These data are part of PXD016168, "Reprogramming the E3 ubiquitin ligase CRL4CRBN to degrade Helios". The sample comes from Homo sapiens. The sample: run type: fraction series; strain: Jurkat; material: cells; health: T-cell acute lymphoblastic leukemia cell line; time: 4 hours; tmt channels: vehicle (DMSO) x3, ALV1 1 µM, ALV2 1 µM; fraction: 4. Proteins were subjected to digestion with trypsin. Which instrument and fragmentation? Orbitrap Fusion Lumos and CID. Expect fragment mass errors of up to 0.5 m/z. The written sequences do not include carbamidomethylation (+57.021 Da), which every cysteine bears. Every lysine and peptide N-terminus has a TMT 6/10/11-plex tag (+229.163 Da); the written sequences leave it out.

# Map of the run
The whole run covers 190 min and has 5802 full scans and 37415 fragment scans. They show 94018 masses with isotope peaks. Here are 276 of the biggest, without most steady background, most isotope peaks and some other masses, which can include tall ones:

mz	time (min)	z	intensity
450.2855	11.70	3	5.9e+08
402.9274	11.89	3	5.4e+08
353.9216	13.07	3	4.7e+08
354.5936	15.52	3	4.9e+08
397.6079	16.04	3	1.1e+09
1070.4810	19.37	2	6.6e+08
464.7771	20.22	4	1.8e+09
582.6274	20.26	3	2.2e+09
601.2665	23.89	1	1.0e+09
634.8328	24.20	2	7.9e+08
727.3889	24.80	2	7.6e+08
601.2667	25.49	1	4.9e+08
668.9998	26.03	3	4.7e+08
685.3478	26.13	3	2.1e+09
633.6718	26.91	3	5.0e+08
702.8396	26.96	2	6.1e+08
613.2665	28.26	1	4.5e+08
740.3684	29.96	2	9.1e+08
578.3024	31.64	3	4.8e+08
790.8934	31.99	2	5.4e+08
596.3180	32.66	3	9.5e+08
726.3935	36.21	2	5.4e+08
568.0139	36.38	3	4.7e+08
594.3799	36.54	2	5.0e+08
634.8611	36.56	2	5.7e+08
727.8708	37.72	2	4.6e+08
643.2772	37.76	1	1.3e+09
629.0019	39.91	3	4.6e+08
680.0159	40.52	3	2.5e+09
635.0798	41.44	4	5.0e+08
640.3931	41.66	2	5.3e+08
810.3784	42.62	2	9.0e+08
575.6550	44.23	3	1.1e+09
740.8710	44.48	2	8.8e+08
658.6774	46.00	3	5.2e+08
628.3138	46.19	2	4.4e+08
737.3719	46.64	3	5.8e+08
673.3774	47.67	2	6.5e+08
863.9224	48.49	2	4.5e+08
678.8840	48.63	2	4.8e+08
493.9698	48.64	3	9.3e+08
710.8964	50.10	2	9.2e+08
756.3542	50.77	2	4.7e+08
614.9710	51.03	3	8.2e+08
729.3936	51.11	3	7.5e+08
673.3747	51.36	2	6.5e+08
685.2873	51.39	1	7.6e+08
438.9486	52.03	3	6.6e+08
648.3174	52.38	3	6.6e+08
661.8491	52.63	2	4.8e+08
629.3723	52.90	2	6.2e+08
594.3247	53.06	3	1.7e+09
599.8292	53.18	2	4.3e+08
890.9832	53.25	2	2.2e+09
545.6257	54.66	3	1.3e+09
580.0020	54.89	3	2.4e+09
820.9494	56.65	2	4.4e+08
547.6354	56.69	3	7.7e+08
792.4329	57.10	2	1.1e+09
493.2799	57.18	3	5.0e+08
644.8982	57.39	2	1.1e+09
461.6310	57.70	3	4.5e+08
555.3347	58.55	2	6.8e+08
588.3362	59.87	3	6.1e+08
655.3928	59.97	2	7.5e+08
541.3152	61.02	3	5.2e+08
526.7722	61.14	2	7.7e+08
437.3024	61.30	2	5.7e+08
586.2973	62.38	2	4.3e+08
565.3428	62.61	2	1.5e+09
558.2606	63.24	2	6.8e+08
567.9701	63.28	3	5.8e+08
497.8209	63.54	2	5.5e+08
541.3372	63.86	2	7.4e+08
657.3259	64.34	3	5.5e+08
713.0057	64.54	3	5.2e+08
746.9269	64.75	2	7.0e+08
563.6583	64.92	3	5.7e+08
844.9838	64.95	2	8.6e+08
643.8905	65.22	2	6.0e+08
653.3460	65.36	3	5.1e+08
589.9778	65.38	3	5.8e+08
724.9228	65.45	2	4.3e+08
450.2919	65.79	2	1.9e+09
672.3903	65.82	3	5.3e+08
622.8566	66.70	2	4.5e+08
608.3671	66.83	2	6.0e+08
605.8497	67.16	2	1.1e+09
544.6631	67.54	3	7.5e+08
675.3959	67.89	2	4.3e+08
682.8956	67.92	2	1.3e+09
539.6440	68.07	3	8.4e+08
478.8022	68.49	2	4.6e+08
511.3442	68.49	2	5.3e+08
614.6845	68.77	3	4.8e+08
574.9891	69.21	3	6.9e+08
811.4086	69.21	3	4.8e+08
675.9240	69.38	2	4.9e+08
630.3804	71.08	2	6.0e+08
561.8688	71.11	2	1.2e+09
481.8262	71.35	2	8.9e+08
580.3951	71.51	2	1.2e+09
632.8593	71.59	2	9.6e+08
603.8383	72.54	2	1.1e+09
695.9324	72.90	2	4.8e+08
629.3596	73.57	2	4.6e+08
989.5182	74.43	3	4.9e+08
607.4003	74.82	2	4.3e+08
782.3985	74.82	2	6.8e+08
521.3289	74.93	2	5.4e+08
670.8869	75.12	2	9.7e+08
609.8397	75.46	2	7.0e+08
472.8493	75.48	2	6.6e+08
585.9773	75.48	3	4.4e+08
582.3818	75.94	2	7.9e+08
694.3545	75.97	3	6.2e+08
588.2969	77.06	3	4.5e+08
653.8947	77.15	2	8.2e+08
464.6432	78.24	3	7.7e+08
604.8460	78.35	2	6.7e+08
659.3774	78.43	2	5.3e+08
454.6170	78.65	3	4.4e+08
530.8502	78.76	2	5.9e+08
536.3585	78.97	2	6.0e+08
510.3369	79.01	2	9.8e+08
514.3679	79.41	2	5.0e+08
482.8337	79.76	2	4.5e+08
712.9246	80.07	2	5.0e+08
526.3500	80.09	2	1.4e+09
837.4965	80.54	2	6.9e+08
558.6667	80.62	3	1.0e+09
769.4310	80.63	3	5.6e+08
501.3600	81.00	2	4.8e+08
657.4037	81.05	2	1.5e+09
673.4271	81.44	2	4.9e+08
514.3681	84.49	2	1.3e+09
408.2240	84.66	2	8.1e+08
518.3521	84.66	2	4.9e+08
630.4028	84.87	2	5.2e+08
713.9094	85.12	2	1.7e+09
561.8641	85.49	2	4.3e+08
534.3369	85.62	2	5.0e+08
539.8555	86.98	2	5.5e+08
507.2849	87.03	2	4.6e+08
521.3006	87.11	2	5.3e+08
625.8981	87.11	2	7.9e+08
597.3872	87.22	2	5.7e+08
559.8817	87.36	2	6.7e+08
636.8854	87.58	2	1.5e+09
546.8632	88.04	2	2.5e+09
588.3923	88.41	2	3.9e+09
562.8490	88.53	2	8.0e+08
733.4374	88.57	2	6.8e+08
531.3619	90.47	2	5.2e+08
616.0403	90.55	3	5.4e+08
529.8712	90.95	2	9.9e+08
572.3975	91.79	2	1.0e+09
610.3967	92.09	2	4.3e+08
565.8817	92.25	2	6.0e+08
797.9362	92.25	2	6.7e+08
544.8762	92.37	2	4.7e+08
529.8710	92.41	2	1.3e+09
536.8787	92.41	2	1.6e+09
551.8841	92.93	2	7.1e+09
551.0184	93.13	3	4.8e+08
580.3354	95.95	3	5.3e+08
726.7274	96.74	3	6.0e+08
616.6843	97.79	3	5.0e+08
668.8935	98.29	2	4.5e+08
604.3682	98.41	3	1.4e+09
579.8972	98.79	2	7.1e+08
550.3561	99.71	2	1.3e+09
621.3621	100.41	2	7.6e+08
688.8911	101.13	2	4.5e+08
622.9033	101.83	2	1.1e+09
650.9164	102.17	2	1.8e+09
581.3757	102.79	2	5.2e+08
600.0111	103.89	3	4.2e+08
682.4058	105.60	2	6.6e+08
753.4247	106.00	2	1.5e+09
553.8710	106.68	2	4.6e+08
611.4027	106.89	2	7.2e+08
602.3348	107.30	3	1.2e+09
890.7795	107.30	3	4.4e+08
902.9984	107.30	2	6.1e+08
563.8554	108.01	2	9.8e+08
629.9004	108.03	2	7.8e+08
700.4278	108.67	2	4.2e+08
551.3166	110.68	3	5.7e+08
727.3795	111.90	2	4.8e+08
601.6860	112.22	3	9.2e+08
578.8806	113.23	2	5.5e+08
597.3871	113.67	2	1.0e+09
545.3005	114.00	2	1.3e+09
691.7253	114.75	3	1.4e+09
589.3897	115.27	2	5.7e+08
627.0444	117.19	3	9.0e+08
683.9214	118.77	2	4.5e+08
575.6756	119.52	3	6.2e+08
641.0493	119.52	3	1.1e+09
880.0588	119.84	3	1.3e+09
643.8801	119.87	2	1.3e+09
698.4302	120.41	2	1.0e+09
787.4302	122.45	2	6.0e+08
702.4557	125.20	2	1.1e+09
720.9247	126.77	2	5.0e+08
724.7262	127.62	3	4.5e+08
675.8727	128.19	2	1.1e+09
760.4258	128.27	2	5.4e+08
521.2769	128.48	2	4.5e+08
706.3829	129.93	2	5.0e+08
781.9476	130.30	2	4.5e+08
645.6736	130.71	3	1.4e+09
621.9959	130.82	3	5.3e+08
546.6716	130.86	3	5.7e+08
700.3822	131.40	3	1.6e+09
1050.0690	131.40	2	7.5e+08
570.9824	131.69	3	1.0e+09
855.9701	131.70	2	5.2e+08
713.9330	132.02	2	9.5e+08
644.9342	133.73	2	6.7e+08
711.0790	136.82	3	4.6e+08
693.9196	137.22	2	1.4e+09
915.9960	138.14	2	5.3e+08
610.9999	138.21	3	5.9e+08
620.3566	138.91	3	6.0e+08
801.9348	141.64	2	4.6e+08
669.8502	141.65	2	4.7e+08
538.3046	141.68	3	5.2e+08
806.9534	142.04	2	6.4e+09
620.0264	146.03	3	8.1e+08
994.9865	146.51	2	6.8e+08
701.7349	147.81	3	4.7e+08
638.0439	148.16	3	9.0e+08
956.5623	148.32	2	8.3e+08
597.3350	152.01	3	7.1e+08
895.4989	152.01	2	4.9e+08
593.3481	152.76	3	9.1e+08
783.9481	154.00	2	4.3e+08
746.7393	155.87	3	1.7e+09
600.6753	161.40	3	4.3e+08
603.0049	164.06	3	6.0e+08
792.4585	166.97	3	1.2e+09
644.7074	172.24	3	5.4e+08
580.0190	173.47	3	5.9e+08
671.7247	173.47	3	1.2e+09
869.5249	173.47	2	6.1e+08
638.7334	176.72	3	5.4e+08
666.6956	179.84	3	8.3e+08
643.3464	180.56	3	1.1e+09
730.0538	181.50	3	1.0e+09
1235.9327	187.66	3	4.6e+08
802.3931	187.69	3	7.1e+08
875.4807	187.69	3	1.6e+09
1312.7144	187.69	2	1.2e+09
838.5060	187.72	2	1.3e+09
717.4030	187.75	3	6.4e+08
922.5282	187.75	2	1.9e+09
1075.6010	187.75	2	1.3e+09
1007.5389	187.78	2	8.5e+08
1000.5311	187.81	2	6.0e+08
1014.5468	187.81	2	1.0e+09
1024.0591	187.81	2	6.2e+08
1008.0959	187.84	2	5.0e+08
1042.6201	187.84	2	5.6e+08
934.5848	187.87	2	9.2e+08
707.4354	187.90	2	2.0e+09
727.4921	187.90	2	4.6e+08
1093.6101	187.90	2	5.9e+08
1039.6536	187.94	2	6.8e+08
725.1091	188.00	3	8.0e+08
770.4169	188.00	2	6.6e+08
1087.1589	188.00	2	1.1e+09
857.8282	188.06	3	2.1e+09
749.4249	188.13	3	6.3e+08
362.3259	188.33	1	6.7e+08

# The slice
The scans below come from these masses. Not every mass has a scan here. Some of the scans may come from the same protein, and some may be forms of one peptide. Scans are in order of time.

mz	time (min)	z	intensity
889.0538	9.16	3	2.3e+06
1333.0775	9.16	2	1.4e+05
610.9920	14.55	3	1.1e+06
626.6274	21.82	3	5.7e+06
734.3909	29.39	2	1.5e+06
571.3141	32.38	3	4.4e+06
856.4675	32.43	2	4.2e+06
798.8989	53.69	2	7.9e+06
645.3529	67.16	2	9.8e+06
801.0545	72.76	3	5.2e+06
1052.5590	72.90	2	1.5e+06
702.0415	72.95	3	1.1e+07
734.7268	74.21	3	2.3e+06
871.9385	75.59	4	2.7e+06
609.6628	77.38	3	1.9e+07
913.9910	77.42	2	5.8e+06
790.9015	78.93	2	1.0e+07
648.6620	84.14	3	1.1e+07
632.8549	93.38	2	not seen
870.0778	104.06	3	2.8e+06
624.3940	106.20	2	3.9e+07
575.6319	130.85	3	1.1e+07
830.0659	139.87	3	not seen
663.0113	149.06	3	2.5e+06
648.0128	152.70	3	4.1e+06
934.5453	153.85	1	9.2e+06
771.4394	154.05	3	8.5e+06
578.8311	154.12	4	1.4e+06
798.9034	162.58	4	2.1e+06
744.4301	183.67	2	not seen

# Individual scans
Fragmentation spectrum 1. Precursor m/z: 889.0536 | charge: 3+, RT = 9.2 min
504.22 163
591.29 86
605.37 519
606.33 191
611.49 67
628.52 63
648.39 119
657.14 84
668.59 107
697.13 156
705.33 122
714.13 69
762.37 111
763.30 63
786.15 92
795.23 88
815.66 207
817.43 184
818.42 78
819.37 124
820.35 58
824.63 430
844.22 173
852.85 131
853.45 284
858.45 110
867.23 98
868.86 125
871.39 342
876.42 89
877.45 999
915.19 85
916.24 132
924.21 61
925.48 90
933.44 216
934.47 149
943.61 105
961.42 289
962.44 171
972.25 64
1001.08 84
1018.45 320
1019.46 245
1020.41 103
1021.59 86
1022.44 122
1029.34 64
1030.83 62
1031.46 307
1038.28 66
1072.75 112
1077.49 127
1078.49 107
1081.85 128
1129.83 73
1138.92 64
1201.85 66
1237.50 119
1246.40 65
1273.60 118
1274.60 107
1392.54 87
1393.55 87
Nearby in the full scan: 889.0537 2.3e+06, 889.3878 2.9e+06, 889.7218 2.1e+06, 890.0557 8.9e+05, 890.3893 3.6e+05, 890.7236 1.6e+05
Putative peptide: SCGAPDGSGPGTGGGGSGSGGGGGGSGGGSAR
Probability: 99%
From: Zinc finger protein 746 (ZNF746, Q6NUN9)
Fragment annotation: {"y6+": 504.22, "y7+": 591.29, "y8+": 648.39, "y9+": 705.33, "y10+": 762.37, "y11+": 819.37, "y12+": 876.42, "y13+": 933.44, "y14+": 1020.41, "y15+": 1077.49, "y17++": 611.49, "y19++": 668.59, "y20+": 1392.54, "y20++": 697.13, "y23++": 824.63, "y24++": 852.85, "y28++": 1030.83, "b4+": 605.37, "b6+": 817.43, "b8+": 961.42, "b9+": 1018.45, "b12+": 1273.60, "b19++": 867.23, "b21++": 924.21, "b22-H2O++": 943.61, "b4+ isotope": 606.33, "y10+ isotope": 763.30, "b6+ isotope": 818.42, "y11+ isotope": 820.35, "y13+ isotope": 934.47, "b8+ isotope": 962.44, "b9+ isotope": 1019.46, "y15+ isotope": 1078.49, "b12+ isotope": 1274.60, "y20+ isotope": 1393.55}

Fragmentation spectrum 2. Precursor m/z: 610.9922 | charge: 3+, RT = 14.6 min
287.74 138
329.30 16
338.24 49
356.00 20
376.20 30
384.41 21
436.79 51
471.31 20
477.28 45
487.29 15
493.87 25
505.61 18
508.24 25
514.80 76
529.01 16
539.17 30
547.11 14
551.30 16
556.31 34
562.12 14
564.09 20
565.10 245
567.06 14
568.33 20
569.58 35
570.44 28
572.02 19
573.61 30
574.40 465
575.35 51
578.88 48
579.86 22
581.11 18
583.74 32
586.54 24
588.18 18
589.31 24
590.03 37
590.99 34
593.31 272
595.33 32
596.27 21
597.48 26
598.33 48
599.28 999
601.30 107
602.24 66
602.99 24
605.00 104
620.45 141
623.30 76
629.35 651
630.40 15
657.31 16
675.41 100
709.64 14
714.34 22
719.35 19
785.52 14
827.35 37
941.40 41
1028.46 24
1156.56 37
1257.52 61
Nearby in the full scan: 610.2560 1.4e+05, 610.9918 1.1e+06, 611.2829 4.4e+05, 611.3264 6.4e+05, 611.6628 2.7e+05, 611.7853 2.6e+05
Putative peptide: ENQPENSQTPTK
Probability: 99%
From: Cell division cycle protein 20 homolog (CDC20, Q12834)
Fragment annotation: {"y1+": 376.20, "y2+": 477.28, "y3+": 574.40, "y3++": 287.74, "y4+": 675.41, "y4++": 338.24, "b3+": 601.30, "b5+": 827.35, "b6+": 941.40, "b6++": 471.31, "b7+": 1028.46, "b7++": 514.80, "b8+": 1156.56, "b8++": 578.88, "b9+": 1257.52, "b9++": 629.35, "y3-H2O+": 556.31, "b9-H2O++": 620.45, "precursor-H2O+++": 605.00, "y3+ isotope": 575.35}

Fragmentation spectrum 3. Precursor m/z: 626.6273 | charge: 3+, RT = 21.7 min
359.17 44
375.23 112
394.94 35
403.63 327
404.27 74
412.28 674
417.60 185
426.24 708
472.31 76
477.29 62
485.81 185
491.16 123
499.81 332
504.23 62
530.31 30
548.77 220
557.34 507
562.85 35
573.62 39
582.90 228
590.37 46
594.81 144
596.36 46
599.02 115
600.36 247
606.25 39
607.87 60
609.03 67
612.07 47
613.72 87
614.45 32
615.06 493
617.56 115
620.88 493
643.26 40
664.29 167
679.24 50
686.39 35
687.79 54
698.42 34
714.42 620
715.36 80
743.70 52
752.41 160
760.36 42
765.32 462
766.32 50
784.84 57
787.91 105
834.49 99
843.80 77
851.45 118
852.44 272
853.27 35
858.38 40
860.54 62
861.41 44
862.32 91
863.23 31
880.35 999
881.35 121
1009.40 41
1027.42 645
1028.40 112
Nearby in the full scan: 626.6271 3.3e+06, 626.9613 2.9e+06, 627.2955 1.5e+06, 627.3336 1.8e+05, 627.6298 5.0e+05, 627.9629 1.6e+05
Putative peptide: EIQNHFDTCEAER
Probability: 99%
From: Centrosomal protein of 128 kDa (CEP128, Q6ZU80)
Fragment annotation: {"y3+": 375.23, "y4+": 504.23, "y5+": 664.29, "y6+": 765.32, "y7+": 880.35, "y8+": 1027.42, "y9++": 582.90, "y12++": 760.36, "b1+": 359.17, "b2+": 472.31, "b3+": 600.36, "b4+": 714.42, "b5+": 851.45, "b5++": 426.24, "b6++": 499.81, "b7++": 557.34, "b8++": 607.87, "b9++": 687.79, "b10++": 752.41, "b11++": 787.91, "b12++": 852.44, "y7-H2O+": 862.32, "y8-H2O+": 1009.40, "b5-NH3+": 834.49, "b8-H2O++": 599.02, "a4+": 686.39, "b7-NH3++ or b7-H2O++": 548.77, "precursor-H2O+++": 620.88, "b4+ isotope": 715.36, "y6+ isotope": 766.32, "y7-H2O+ isotope": 863.23, "y7+ isotope": 881.35, "y8+ isotope": 1028.40}

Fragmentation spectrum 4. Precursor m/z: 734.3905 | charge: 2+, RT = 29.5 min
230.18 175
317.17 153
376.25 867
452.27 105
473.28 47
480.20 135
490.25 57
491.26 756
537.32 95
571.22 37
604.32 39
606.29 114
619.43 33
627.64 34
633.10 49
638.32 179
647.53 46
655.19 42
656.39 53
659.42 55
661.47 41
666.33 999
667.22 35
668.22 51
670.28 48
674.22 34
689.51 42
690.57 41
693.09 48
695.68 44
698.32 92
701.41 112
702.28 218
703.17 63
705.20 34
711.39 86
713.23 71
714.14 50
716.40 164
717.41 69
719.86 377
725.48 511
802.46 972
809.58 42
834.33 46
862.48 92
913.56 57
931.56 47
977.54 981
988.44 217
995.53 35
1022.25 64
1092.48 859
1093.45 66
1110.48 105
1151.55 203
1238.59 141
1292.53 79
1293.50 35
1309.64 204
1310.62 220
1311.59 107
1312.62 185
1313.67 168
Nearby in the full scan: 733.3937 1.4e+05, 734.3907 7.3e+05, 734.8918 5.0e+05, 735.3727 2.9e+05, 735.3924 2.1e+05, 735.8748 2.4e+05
Putative peptide: SYGEPVDDK
Probability: 99%
From: Dynamin-1-like protein (DNM1L, O00429)
Fragment annotation: {"y1+": 376.25, "y2+": 491.26, "y3+": 606.29, "y5+": 802.46, "y6+": 931.56, "y7+": 988.44, "y8+": 1151.55, "b1+": 317.17, "b2+": 480.20, "b3+": 537.32, "b4+": 666.33, "b6+": 862.48, "b7+": 977.54, "b8+": 1092.48, "y2-H2O+": 473.28, "y6-H2O+": 913.56, "a2+": 452.27, "a4+": 638.32, "precursor-H2O++": 725.48, "b4+ isotope": 667.22, "b8+ isotope": 1093.45}

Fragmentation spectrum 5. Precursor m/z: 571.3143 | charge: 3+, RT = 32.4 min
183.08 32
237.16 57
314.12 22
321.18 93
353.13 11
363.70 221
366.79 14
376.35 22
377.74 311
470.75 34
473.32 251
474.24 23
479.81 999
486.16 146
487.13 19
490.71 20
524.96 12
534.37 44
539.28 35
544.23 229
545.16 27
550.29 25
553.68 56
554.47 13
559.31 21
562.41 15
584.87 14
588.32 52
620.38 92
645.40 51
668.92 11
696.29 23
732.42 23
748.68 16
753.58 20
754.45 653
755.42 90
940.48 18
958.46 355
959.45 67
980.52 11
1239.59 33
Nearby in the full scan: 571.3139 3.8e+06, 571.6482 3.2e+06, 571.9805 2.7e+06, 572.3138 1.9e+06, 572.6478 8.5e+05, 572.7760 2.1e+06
Putative peptide: EGQPIPESGDPK
Probability: 99%
From: Signal-induced proliferation-associated protein 1 (SIPA1, Q96FS4)
Fragment annotation: {"y1+": 376.35, "y2+": 473.32, "y2++": 237.16, "y3+": 588.32, "y4+": 645.40, "y5+": 732.42, "y7+": 958.46, "y7++": 479.81, "b3+": 544.23, "b4++": 321.18, "b5+": 754.45, "b5++": 377.74, "b7+": 980.52, "b8++": 534.37, "b10+": 1239.59, "b10++": 620.38, "y7-H2O++": 470.75, "b9-H2O++": 553.68, "y2+ isotope": 474.24, "b3+ isotope": 545.16, "b5+ isotope": 755.42, "y7+ isotope": 959.45}

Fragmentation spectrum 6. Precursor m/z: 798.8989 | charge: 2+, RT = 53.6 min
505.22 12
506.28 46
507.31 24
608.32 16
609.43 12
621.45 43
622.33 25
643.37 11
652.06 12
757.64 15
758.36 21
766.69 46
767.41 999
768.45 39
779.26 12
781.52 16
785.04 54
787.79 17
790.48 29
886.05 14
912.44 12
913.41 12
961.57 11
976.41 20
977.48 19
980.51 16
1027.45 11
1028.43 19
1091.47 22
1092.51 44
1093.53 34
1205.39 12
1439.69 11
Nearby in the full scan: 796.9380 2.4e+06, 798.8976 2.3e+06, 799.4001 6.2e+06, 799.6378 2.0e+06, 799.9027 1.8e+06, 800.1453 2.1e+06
Putative peptide: GM[Oxidation]APASTDDLFAR
Probability: 90%
From: Signal-induced proliferation-associated protein 1 (SIPA1, Q96FS4)
Fragment annotation: {"y4+": 506.28, "y5+": 621.45, "y10+": 1092.51, "b8+": 976.41, "b9+": 1091.47, "y10+ isotope": 1093.53}

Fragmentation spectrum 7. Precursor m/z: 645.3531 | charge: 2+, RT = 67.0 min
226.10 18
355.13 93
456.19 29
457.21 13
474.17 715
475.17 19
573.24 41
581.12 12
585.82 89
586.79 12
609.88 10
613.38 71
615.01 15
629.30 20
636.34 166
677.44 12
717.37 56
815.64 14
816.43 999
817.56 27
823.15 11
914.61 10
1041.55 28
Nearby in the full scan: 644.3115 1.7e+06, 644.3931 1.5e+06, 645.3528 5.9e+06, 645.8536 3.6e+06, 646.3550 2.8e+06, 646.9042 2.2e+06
Putative peptide: LM[Oxidation]QVVPQET
Probability: 90%
From: Large neutral amino acids transporter small subunit 1 (SLC7A5, Q01650)
Fragment annotation: {"y4+": 474.17, "y5+": 573.24, "b4+": 717.37, "b5+": 816.43, "b7+": 1041.55, "y4-H2O+": 456.19, "precursor-H2O++": 636.34, "y4+ isotope": 475.17, "b5+ isotope": 817.56}

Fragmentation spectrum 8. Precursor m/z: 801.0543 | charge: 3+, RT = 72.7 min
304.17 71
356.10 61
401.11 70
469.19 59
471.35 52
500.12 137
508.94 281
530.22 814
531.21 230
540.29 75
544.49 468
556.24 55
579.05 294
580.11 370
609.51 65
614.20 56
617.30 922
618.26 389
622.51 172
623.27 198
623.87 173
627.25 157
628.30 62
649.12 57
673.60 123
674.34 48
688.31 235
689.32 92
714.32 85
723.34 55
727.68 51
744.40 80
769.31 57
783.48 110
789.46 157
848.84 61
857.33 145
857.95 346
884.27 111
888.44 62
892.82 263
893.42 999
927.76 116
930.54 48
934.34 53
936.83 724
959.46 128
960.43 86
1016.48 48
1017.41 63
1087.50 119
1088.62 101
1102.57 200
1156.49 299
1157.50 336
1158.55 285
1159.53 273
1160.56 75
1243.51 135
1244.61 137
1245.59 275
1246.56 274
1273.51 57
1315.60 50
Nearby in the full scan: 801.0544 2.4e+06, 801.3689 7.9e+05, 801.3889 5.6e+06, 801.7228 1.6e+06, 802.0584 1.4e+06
Putative peptide: QWEAGSAGAASPEELASPEER
Probability: 99%
From: Kelch repeat and BTB domain-containing protein 11 (KBTBD11, O94819)
Fragment annotation: {"y2+": 304.17, "y4+": 530.22, "y5+": 617.30, "y6+": 688.31, "y8+": 930.54, "y10+": 1156.49, "y10++": 579.05, "y11+": 1243.51, "y11++": 622.51, "b4+": 744.40, "b6+": 888.44, "b7+": 959.46, "b8+": 1016.48, "b8++": 508.94, "b9+": 1087.50, "b10++": 580.11, "b11+": 1245.59, "b11++": 623.27, "b15++": 857.33, "b16++": 893.42, "b17++": 936.83, "b9++ or b2+": 544.49, "b5-H2O+ or y7-H2O+": 783.48, "y4+ isotope": 531.21, "y5+ isotope": 618.26, "y6+ isotope": 689.32, "b7+ isotope": 960.43, "b9+ isotope": 1088.62}

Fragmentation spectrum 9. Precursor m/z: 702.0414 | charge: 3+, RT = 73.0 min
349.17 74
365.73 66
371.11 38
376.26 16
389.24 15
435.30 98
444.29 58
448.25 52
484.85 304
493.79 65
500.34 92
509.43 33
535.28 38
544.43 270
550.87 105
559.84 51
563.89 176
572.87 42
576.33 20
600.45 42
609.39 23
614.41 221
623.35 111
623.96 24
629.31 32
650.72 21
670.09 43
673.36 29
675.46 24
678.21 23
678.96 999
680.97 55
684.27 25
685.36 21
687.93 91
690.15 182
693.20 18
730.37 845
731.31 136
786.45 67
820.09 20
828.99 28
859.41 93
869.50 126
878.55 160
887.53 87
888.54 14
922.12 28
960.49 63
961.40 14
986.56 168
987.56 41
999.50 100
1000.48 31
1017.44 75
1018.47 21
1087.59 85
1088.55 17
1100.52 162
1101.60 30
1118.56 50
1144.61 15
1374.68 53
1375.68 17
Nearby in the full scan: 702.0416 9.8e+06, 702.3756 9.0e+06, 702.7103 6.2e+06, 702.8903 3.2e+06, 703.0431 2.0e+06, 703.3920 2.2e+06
Putative peptide: SIQDLTVTGTEPGQVSSR
Probability: 99%
From: Mitogen-activated protein kinase kinase kinase 7 (MAP3K7, O43318)
Fragment annotation: {"y3+": 349.17, "y4+": 448.25, "y5+": 576.33, "y7+": 730.37, "y7++": 365.73, "y8+": 859.41, "y9+": 960.49, "y10+": 1017.44, "y10++": 509.43, "y11+": 1118.56, "y11++": 559.84, "y12++": 609.39, "b4+": 673.36, "b5+": 786.45, "b6+": 887.53, "b7+": 986.56, "b8+": 1087.59, "b8++": 544.43, "b9+": 1144.61, "b9++": 572.87, "b10++": 623.35, "b11+": 1374.68, "b11++": 687.93, "b15++": 878.55, "b16++": 922.12, "y10-H2O+": 999.50, "y10-H2O++": 500.34, "y11-H2O+": 1100.52, "y11-H2O++": 550.87, "b9-H2O++": 563.89, "b10-H2O++": 614.41, "b11-H2O++": 678.96, "b6-H2O+ or b15-H2O++": 869.50, "y7+ isotope": 731.31, "b6+ isotope": 888.54, "y9+ isotope": 961.40, "b7+ isotope": 987.56, "y10+ isotope": 1018.47, "b8+ isotope": 1088.55, "y11-H2O+ isotope": 1101.60, "b11+ isotope": 1375.68}

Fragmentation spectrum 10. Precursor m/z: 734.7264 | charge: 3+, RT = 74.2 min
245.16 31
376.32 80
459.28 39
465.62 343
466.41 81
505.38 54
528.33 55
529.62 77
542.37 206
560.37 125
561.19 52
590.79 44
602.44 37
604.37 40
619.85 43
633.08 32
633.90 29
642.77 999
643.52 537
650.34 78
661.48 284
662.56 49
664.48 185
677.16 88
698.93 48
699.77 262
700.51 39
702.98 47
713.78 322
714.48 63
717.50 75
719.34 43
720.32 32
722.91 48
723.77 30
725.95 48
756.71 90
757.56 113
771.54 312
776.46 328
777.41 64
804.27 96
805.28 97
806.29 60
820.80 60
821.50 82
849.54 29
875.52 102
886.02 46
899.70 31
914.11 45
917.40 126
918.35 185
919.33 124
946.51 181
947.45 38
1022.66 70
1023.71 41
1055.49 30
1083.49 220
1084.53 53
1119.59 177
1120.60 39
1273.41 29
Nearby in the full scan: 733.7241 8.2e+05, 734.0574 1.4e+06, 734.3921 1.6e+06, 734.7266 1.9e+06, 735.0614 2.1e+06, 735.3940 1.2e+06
Putative peptide: QMLQSEHPFVN[Deamidated]GVEK
Probability: 99%
From: Cerebellar degeneration-related protein 2 (CDR2, Q01850)
Fragment annotation: {"y1+": 376.32, "y2+": 505.38, "y3+": 604.37, "y4+": 661.48, "y5+": 776.46, "y6+": 875.52, "y7+": 1022.66, "y8+": 1119.59, "y8++": 560.37, "b3+": 602.44, "b6+": 946.51, "b7+": 1083.49, "b7++": 542.37, "b8++": 590.79, "b9++": 664.48, "b10++": 713.78, "b11++": 771.54, "b13++": 849.54, "y9-H2O++": 619.85, "y4+ isotope": 662.56, "y5+ isotope": 777.41, "b6+ isotope": 947.45, "y7+ isotope": 1023.71, "b7+ isotope": 1084.53, "y8+ isotope": 1120.60}

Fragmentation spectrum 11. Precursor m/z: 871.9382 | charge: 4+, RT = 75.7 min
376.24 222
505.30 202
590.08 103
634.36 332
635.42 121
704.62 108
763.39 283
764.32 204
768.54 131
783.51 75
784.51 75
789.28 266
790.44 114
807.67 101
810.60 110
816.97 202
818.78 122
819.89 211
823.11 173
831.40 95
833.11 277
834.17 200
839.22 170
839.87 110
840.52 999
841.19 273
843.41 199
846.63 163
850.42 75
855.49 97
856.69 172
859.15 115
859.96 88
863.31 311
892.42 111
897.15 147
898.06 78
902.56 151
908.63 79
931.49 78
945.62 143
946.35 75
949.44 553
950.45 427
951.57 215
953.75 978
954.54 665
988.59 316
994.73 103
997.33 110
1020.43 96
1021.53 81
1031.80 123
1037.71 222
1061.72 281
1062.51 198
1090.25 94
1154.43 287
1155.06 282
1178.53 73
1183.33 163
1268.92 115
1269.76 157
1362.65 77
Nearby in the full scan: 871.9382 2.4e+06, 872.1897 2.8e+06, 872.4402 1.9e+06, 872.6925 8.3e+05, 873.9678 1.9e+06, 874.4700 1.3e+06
Putative peptide: LTVENS[Phospho]PKQEAGISEGQGTAGEEEEK
Probability: 85%
Not ruled out: LT[Phospho]VENSPKQEAGISEGQGTAGEEEEK (confidence 10%)
These differ only in where the modification sits.
From: Density-regulated protein (DENR, O43583)
Fragment annotation (first sequence): {"y1+": 376.24, "y2+": 505.30, "y3+": 634.36, "y4+": 763.39, "y5+": 892.42, "y6+": 949.44, "y7+": 1020.43, "y9+": 1178.53, "b8++": 704.62, "b9++": 768.54, "b10++": 833.11, "b12++": 897.15, "b13++": 953.75, "b14++": 997.33, "b15++": 1061.72, "b16++": 1090.25, "b20++": 1268.92, "y6-H2O+": 931.49, "b6-H3PO4+": 855.49, "y3+ isotope": 635.42, "y6+ isotope": 950.45}

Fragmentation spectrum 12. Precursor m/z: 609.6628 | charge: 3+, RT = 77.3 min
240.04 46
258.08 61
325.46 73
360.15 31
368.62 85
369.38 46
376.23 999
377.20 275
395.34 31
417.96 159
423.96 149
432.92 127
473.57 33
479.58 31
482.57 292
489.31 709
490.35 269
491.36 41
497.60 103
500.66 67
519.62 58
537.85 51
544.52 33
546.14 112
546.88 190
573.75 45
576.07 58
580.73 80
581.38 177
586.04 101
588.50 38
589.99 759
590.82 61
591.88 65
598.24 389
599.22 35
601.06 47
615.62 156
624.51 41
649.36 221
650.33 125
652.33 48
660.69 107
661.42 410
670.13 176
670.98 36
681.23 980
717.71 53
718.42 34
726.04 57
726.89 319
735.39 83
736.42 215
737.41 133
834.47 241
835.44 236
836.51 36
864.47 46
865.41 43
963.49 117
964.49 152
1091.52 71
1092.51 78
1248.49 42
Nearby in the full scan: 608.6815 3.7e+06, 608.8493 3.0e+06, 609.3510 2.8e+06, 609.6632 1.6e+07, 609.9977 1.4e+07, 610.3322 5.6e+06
Putative peptide: IDYNVEQSCIK
Probability: 99%
From: Syntaxin-16 (STX16, O14662)
Fragment annotation: {"y1+": 376.23, "y2+": 489.31, "y3+": 649.36, "y4+": 736.42, "y5+": 864.47, "y5++": 432.92, "y6++": 497.60, "y7+": 1092.51, "y7++": 546.88, "b4+": 735.39, "b5+": 834.47, "b5++": 417.96, "b6+": 963.49, "b6++": 482.57, "b7+": 1091.52, "b7++": 546.14, "b8++": 589.99, "b9++": 670.13, "y5-H2O++": 423.96, "b8-H2O++": 580.73, "y4++ or b4++": 368.62, "y1+ isotope": 377.20, "y2+ isotope": 490.35, "y3+ isotope": 650.33, "y4+ isotope": 737.41}

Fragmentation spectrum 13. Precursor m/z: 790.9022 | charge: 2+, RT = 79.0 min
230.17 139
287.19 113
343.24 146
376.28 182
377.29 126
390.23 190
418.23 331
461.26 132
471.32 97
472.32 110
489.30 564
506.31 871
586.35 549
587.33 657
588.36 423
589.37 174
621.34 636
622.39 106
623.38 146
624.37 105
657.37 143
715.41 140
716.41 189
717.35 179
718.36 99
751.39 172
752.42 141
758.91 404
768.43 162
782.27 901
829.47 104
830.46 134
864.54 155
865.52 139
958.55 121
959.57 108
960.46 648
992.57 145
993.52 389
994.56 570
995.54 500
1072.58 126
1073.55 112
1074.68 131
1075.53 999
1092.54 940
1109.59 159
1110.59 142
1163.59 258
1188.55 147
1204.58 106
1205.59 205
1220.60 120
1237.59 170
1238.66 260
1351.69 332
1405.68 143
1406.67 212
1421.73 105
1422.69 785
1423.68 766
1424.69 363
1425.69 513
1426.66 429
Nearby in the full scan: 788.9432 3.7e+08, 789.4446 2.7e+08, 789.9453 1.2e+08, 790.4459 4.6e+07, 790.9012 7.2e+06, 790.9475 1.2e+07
Compared with scan 6, this peptide measures about 15.99 Da lighter. The peaks in common include that scan's y4+, y5+ and y10+. Shifted by that mass: that scan's b8+ to 960.46, b9+ to 1075.53.
Putative peptide: GMAPASTDDLFAR
Probability: 99%
From: Signal-induced proliferation-associated protein 1 (SIPA1, Q96FS4)
Fragment annotation: {"y4+": 506.31, "y5+": 621.34, "y10+": 1092.54, "y11+": 1163.59, "b1+": 287.19, "b2+": 418.23, "b3+": 489.30, "b4+": 586.35, "b5+": 657.37, "b8+": 960.46, "b9+": 1075.53, "b10+": 1188.55, "b12+": 1406.67, "y3-NH3+": 376.28, "b3-H2O+": 471.32, "a2+": 390.23, "a3+": 461.26, "a6+": 716.41, "precursor-H2O++": 782.27, "y5+ isotope": 622.39}

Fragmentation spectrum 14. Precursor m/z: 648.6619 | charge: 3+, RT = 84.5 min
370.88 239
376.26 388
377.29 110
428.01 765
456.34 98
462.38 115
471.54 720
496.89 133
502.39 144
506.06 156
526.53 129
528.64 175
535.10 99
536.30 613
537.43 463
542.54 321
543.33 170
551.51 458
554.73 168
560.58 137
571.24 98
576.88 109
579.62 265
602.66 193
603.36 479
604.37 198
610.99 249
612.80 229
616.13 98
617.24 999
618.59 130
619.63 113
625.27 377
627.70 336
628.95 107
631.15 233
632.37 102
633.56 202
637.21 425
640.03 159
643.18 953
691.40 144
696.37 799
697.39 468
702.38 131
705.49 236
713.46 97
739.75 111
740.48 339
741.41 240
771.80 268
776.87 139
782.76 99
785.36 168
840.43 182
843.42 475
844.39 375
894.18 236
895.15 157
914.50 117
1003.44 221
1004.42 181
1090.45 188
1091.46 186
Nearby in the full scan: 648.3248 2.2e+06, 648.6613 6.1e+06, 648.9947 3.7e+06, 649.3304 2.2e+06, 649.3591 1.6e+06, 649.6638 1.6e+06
Putative peptide: LIFHNSCFCCK
Probability: 99%
From: LIM domain-containing protein 2 (LIMD2, Q9BT23)
Fragment annotation: {"y1+": 376.26, "y2+": 536.30, "y3+": 696.37, "y4+": 843.42, "y5+": 1003.44, "y5++": 502.39, "y6+": 1090.45, "y7++": 602.66, "b2+": 456.34, "b4+": 740.48, "b4++": 370.88, "b5++": 428.01, "b6++": 471.54, "b7++": 551.51, "b8++": 625.27, "b6-H2O++": 462.38, "y1+ isotope": 377.29, "y3+ isotope": 697.39}

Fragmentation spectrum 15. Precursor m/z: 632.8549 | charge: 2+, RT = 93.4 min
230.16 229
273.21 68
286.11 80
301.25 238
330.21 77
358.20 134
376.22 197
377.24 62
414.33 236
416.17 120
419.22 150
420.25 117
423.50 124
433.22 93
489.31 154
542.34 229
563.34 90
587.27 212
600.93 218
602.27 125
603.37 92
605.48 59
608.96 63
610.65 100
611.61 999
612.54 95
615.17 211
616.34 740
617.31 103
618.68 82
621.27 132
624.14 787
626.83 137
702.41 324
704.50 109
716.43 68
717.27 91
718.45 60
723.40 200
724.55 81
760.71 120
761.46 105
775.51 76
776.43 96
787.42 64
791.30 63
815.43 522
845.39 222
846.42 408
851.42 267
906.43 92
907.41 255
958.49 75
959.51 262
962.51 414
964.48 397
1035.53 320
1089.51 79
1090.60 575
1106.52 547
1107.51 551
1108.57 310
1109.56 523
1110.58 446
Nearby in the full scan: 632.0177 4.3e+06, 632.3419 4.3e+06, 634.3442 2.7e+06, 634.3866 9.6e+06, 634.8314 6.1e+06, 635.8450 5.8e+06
Putative peptide: ALQCLFQR
Probability: 99%
From: Monofunctional C1-tetrahydrofolate synthase, mitochondrial (MTHFD1L, Q6UB35)
Fragment annotation: {"y4+": 563.34, "y5+": 723.40, "y6+": 851.42, "y7+": 964.48, "b1+": 301.25, "b2+": 414.33, "b3+": 542.34, "b4+": 702.41, "b5+": 815.43, "b6+": 962.51, "b7+": 1090.60, "y2-NH3+": 286.11, "y3-NH3+": 433.22, "a1+": 273.21, "a5+": 787.42, "precursor-H2O++": 624.14, "y5+ isotope": 724.55}

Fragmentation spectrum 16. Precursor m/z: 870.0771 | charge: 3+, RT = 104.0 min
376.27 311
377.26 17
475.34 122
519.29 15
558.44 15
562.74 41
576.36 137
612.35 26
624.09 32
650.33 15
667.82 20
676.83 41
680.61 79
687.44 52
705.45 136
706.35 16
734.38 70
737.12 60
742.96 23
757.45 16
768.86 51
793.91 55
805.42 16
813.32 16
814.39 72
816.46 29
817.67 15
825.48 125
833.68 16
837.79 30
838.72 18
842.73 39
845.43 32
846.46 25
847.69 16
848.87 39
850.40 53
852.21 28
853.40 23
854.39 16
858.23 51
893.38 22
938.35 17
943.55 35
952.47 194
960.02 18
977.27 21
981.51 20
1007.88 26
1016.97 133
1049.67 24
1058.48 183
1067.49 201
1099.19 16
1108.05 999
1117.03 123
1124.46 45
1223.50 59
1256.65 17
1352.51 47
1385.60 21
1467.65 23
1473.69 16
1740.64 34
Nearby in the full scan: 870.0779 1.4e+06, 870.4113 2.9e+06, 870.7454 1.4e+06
Putative peptide: DSSSQENM[Oxidation]VEDCLYETVK
Probability: 99%
From: Phosphoprotein associated with glycosphingolipid-enriched microdomains 1 (PAG1, Q9NWQ8)
Fragment annotation: {"y1+": 376.27, "y2+": 475.34, "y3+": 576.36, "y4+": 705.45, "y8+": 1256.65, "y9+": 1385.60, "y10++": 742.96, "y11++": 816.46, "b3+": 519.29, "b8+": 1124.46, "b9+": 1223.50, "b9++": 612.35, "b10+": 1352.51, "b10++": 676.83, "b11+": 1467.65, "b12++": 814.39, "b13+": 1740.64, "b14++": 952.47, "b15++": 1016.97, "b16++": 1067.49, "b17++": 1117.03, "y4-H2O+": 687.44, "y5-H2O+": 850.40, "b6-H2O+": 845.43, "b14-H2O++": 943.55, "b15-H2O++": 1007.88, "b16-H2O++": 1058.48, "b17-H2O++": 1108.05, "y1+ isotope": 377.26, "y4+ isotope": 706.35}

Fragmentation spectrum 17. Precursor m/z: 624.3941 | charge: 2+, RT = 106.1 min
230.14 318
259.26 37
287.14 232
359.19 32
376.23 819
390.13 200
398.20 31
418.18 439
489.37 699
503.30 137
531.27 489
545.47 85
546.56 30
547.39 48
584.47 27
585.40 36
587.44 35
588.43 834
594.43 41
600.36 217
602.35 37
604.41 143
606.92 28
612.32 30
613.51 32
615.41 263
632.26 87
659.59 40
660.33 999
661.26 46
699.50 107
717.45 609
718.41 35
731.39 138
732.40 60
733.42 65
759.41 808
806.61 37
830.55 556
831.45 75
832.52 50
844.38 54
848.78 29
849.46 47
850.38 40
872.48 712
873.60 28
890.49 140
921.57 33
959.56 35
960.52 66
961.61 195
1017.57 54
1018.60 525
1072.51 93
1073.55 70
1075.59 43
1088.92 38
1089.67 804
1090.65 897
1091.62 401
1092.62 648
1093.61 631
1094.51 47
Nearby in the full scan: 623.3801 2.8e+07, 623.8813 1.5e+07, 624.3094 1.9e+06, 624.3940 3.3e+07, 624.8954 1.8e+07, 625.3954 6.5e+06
Putative peptide: GMLEVIK
Probability: 98%
From: N-acylneuraminate-9-phosphatase (NANP, Q8TBE9)
Fragment annotation: {"y1+": 376.23, "y2+": 489.37, "y3+": 588.43, "y4+": 717.45, "y5+": 830.55, "y6+": 961.61, "b1+": 287.14, "b2+": 418.18, "b3+": 531.27, "b4+": 660.33, "b5+": 759.41, "b6+": 872.48, "y4-H2O+": 699.50, "a1+": 259.26, "a2+": 390.13, "a3+": 503.30, "a4+": 632.26, "a5+": 731.39, "precursor-H2O++": 615.41, "b4+ isotope": 661.26, "y4+ isotope": 718.41, "y5+ isotope": 831.45, "b6+ isotope": 873.60}

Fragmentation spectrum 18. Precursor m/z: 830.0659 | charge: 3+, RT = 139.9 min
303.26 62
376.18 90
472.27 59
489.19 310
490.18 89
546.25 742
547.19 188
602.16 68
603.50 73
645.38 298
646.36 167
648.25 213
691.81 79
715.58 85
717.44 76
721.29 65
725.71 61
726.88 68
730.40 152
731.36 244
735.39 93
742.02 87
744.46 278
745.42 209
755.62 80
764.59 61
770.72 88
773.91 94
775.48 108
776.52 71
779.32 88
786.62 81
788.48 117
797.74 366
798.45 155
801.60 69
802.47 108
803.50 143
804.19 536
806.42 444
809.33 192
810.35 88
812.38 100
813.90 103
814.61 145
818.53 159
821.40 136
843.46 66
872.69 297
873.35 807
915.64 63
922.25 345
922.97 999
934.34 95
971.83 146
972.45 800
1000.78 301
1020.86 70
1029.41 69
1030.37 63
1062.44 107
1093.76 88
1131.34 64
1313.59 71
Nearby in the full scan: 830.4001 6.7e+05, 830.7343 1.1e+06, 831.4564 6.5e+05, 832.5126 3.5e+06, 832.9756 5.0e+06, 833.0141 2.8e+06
Putative peptide: IEACACQSYFDAVVVGGEQR
Probability: 99%
From: N-acylneuraminate-9-phosphatase (NANP, Q8TBE9)
Fragment annotation: {"y2+": 303.26, "y4+": 489.19, "y5+": 546.25, "y6+": 645.38, "y7+": 744.46, "y8+": 843.46, "b6+": 934.34, "b7+": 1062.44, "b10++": 730.40, "b13++": 873.35, "b14++": 922.25, "b15++": 972.45, "b16++": 1000.78, "b18++": 1093.76, "b10-H2O++": 721.29, "b12-H2O++": 814.61, "y4+ isotope": 490.18, "y5+ isotope": 547.19}

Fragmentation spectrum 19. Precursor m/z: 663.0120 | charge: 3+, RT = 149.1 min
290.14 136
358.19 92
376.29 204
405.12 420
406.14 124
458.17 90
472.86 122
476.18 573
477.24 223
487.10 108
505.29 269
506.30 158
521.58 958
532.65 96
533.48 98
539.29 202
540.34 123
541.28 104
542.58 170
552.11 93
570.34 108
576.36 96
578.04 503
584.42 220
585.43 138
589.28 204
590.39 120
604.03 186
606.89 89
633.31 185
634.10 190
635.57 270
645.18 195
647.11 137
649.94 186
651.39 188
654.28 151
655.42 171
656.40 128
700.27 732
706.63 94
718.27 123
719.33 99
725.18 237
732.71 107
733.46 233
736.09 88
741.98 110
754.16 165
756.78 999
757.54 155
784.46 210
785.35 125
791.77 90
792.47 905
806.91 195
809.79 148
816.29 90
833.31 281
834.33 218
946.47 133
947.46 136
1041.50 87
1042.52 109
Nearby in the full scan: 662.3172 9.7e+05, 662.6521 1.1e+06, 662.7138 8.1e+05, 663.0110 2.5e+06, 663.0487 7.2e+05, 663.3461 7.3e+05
Putative peptide: QLLAEQELDELADDR
Probability: 99%
From: a variant or close relative of Syntaxin-16 (STX16, O14662)
Fragment annotation: {"y2+": 290.14, "y3+": 405.12, "y4+": 476.18, "y5+": 589.28, "y6+": 718.27, "y7+": 833.31, "y8+": 946.47, "b1+": 358.19, "b3+": 584.42, "b4+": 655.42, "b5+": 784.46, "b7+": 1041.50, "b7++": 521.58, "b8++": 578.04, "b9++": 635.57, "b11++": 756.78, "y4-H2O+": 458.17, "b10++ or y6-H2O+": 700.27, "y3+ isotope": 406.14, "y4+ isotope": 477.24, "b5+ isotope": 785.35}

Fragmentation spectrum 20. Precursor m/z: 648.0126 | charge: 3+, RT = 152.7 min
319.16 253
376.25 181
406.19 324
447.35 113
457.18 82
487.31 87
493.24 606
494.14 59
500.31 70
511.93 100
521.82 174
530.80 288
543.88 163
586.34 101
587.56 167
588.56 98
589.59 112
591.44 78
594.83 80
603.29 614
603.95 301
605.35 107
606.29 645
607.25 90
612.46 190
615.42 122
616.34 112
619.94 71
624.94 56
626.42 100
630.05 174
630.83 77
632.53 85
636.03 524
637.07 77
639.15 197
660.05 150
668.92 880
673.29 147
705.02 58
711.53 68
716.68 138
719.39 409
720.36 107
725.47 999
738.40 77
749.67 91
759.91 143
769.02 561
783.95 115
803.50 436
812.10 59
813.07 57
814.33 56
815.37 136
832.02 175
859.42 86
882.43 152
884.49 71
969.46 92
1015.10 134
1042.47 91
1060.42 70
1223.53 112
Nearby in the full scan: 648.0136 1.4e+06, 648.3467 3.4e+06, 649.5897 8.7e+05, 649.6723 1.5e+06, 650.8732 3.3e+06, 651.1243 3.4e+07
Putative peptide: VGSLSWNSYILSSGSR
Probability: 99%
From: Cell division cycle protein 20 homolog (CDC20, Q12834)
Fragment annotation: {"y3+": 319.16, "y4+": 406.19, "y5+": 493.24, "y6+": 606.29, "y7+": 719.39, "y8+": 882.43, "y9+": 969.46, "b4+": 586.34, "b5+": 673.29, "b6+": 859.42, "b8+": 1060.42, "b8++": 530.80, "b9+": 1223.53, "b9++": 612.46, "b10++": 668.92, "b11++": 725.47, "b12++": 769.02, "b15++": 884.49, "y11-H2O++": 626.42, "b8-H2O++": 521.82, "b9-H2O++": 603.29, "b10-H2O++": 660.05, "b12-H2O++": 759.91, "b13-H2O++": 803.50, "b14-H2O++": 832.02, "y5+ isotope": 494.14, "y6+ isotope": 607.25, "y7+ isotope": 720.36}

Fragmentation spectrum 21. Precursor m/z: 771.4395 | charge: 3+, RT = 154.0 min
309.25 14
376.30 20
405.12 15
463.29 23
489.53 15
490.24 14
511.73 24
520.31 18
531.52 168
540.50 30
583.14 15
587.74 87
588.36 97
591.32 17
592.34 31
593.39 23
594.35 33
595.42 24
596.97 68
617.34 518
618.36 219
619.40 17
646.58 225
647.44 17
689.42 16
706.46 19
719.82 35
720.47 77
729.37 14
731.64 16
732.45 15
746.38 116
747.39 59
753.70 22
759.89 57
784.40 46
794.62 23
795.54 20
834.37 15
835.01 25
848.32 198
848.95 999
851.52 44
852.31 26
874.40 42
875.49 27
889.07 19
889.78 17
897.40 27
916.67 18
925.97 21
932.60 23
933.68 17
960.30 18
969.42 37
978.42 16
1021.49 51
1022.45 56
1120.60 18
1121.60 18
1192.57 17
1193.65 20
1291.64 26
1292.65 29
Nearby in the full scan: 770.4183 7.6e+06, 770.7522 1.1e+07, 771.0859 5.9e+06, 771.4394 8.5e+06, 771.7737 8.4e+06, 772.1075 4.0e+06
Putative peptide: HIGNDIVTIVFQEPGSK
Probability: 99%
From: Signal-induced proliferation-associated protein 1 (SIPA1, Q96FS4)
Fragment annotation: {"y2+": 463.29, "y4+": 617.34, "y5+": 746.38, "y6+": 874.40, "y7+": 1021.49, "b8++": 540.50, "b9++": 596.97, "b10+": 1291.64, "b10++": 646.58, "b11++": 719.82, "b13++": 848.95, "b8-H2O++": 531.52, "b9-H2O++": 587.74, "y4+ isotope": 618.36, "y5+ isotope": 747.39, "y6+ isotope": 875.49}

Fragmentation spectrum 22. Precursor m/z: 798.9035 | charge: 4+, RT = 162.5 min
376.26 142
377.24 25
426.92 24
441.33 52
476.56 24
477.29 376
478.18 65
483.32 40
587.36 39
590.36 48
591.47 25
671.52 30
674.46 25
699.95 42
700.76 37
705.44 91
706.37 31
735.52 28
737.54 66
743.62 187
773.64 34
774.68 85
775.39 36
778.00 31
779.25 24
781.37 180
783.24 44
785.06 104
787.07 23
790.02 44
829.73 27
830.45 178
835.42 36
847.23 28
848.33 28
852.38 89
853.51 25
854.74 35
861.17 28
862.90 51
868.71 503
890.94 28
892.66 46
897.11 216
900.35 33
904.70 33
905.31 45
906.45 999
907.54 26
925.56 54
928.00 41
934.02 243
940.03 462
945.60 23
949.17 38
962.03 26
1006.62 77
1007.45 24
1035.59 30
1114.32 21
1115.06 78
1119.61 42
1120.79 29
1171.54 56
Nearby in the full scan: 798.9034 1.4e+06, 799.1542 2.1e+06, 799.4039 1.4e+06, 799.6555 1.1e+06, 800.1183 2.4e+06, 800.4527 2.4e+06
Putative peptide: QYSHHSSVQDAVSQLDSELM[Oxidation]DITK
Probability: 99%
From: Nuclear pore complex protein Nup155 (NUP155, O75694)
Fragment annotation: {"y1+": 376.26, "y2+": 477.29, "y3+": 590.36, "y4+": 705.44, "y5+": 852.38, "b12++": 785.06, "b18+++": 743.62, "b19+++": 781.37, "b20+++": 830.45, "b21+++": 868.71, "b22+++": 906.45, "y5-NH3+": 835.42, "b23+++ or b15-H2O++": 940.03, "y1+ isotope": 377.24, "y2+ isotope": 478.18, "y3+ isotope": 591.47, "y4+ isotope": 706.37, "y5+ isotope": 853.51}

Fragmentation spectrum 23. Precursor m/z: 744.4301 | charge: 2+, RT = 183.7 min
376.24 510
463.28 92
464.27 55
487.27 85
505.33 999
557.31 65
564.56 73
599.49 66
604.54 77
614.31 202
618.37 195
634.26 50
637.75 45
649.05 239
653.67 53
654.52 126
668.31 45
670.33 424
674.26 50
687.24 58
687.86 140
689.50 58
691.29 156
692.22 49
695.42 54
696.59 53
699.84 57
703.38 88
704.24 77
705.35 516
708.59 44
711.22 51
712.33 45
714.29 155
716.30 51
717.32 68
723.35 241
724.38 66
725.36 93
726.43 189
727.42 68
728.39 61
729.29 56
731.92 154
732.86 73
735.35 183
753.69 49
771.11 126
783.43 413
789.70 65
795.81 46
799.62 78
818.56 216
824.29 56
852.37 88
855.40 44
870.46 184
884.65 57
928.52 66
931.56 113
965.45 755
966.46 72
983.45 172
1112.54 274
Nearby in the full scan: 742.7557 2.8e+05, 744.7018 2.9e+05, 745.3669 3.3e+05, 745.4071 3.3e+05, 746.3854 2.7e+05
Putative peptide: FSVGYTVEK
Probability: 85%
Not ruled out: other (confidence 15%)
From: UDP-glucuronosyltransferase 2B17 (UGT2B17, O75795)
Fragment annotation: {"y1+": 376.24, "y2+": 505.33, "y4+": 705.35, "y6++": 463.28, "b2+": 464.27, "b5+": 783.43, "b7+": 983.45, "b8+": 1112.54, "y2-H2O+": 487.27, "b7-H2O+": 965.45, "precursor-H2O++": 735.35, "b7-H2O+ isotope": 966.46}

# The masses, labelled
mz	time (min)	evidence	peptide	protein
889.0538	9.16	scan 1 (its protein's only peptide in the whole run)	SCGAPDGSGPGTGGGGSGSGGGGGGSGGGSAR	ZNF746 (rests on one peptide)
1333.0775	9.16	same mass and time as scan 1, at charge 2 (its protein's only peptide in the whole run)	SCGAPDGSGPGTGGGGSGSGGGGGGSGGGSAR	ZNF746 (rests on one peptide)
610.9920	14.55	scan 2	ENQPENSQTPTK	CDC20
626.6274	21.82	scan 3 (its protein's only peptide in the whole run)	EIQNHFDTCEAER	CEP128 (rests on one peptide)
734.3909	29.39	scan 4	SYGEPVDDK	DNM1L
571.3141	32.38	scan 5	EGQPIPESGDPK	SIPA1
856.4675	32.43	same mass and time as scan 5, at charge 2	EGQPIPESGDPK	SIPA1
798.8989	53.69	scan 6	GM[Oxidation]APASTDDLFAR	SIPA1
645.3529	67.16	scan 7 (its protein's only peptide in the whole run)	LM[Oxidation]QVVPQET	SLC7A5 (rests on one peptide)
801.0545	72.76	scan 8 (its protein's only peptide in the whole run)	QWEAGSAGAASPEELASPEER	KBTBD11 (rests on one peptide)
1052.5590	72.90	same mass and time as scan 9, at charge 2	SIQDLTVTGTEPGQVSSR	MAP3K7
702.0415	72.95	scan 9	SIQDLTVTGTEPGQVSSR	MAP3K7
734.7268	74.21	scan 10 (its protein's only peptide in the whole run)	QMLQSEHPFVN[Deamidated]GVEK	CDR2 (rests on one peptide)
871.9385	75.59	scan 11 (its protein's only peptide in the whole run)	LTVENS[Phospho]PKQEAGISEGQGTAGEEEEK (site uncertain)	DENR (rests on one peptide)
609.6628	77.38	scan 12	IDYNVEQSCIK	STX16
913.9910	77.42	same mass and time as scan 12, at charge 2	IDYNVEQSCIK	STX16
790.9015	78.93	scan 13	GMAPASTDDLFAR	SIPA1
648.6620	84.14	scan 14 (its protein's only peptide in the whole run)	LIFHNSCFCCK	LIMD2 (rests on one peptide)
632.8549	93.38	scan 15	ALQCLFQR	MTHFD1L
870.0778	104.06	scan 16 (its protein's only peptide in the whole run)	DSSSQENM[Oxidation]VEDCLYETVK	PAG1 (rests on one peptide)
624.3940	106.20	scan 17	GMLEVIK	NANP
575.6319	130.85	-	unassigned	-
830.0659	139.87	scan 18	IEACACQSYFDAVVVGGEQR	NANP
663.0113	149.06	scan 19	QLLAEQELDELADDR	a variant or close relative of STX16
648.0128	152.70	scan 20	VGSLSWNSYILSSGSR	CDC20
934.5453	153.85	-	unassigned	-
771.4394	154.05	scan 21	HIGNDIVTIVFQEPGSK	SIPA1
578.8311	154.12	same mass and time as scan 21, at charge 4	HIGNDIVTIVFQEPGSK	SIPA1
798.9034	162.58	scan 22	QYSHHSSVQDAVSQLDSELM[Oxidation]DITK	NUP155
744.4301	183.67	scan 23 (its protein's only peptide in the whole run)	FSVGYTVEK	UGT2B17 (rests on one peptide)

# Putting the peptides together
- Scans 2 and 20: 2 peptides of Cell division cycle protein 20 homolog (CDC20, Q12834). These scans cover residues 98-109 and 271-286 of its 499 residues.
- Scans 5, 6, 13 and 21: 3 peptides of Signal-induced proliferation-associated protein 1 (SIPA1, Q96FS4). These scans cover residues 14-26, 427-443 and 949-960 of its 1042 residues.
- Scans 12 and 19: 2 peptides of Syntaxin-16 (STX16, O14662) or of its close relatives.
- Scans 17 and 18: 2 peptides of N-acylneuraminate-9-phosphatase (NANP, Q8TBE9). These scans cover residues 27-33 and 142-161 of its 248 residues.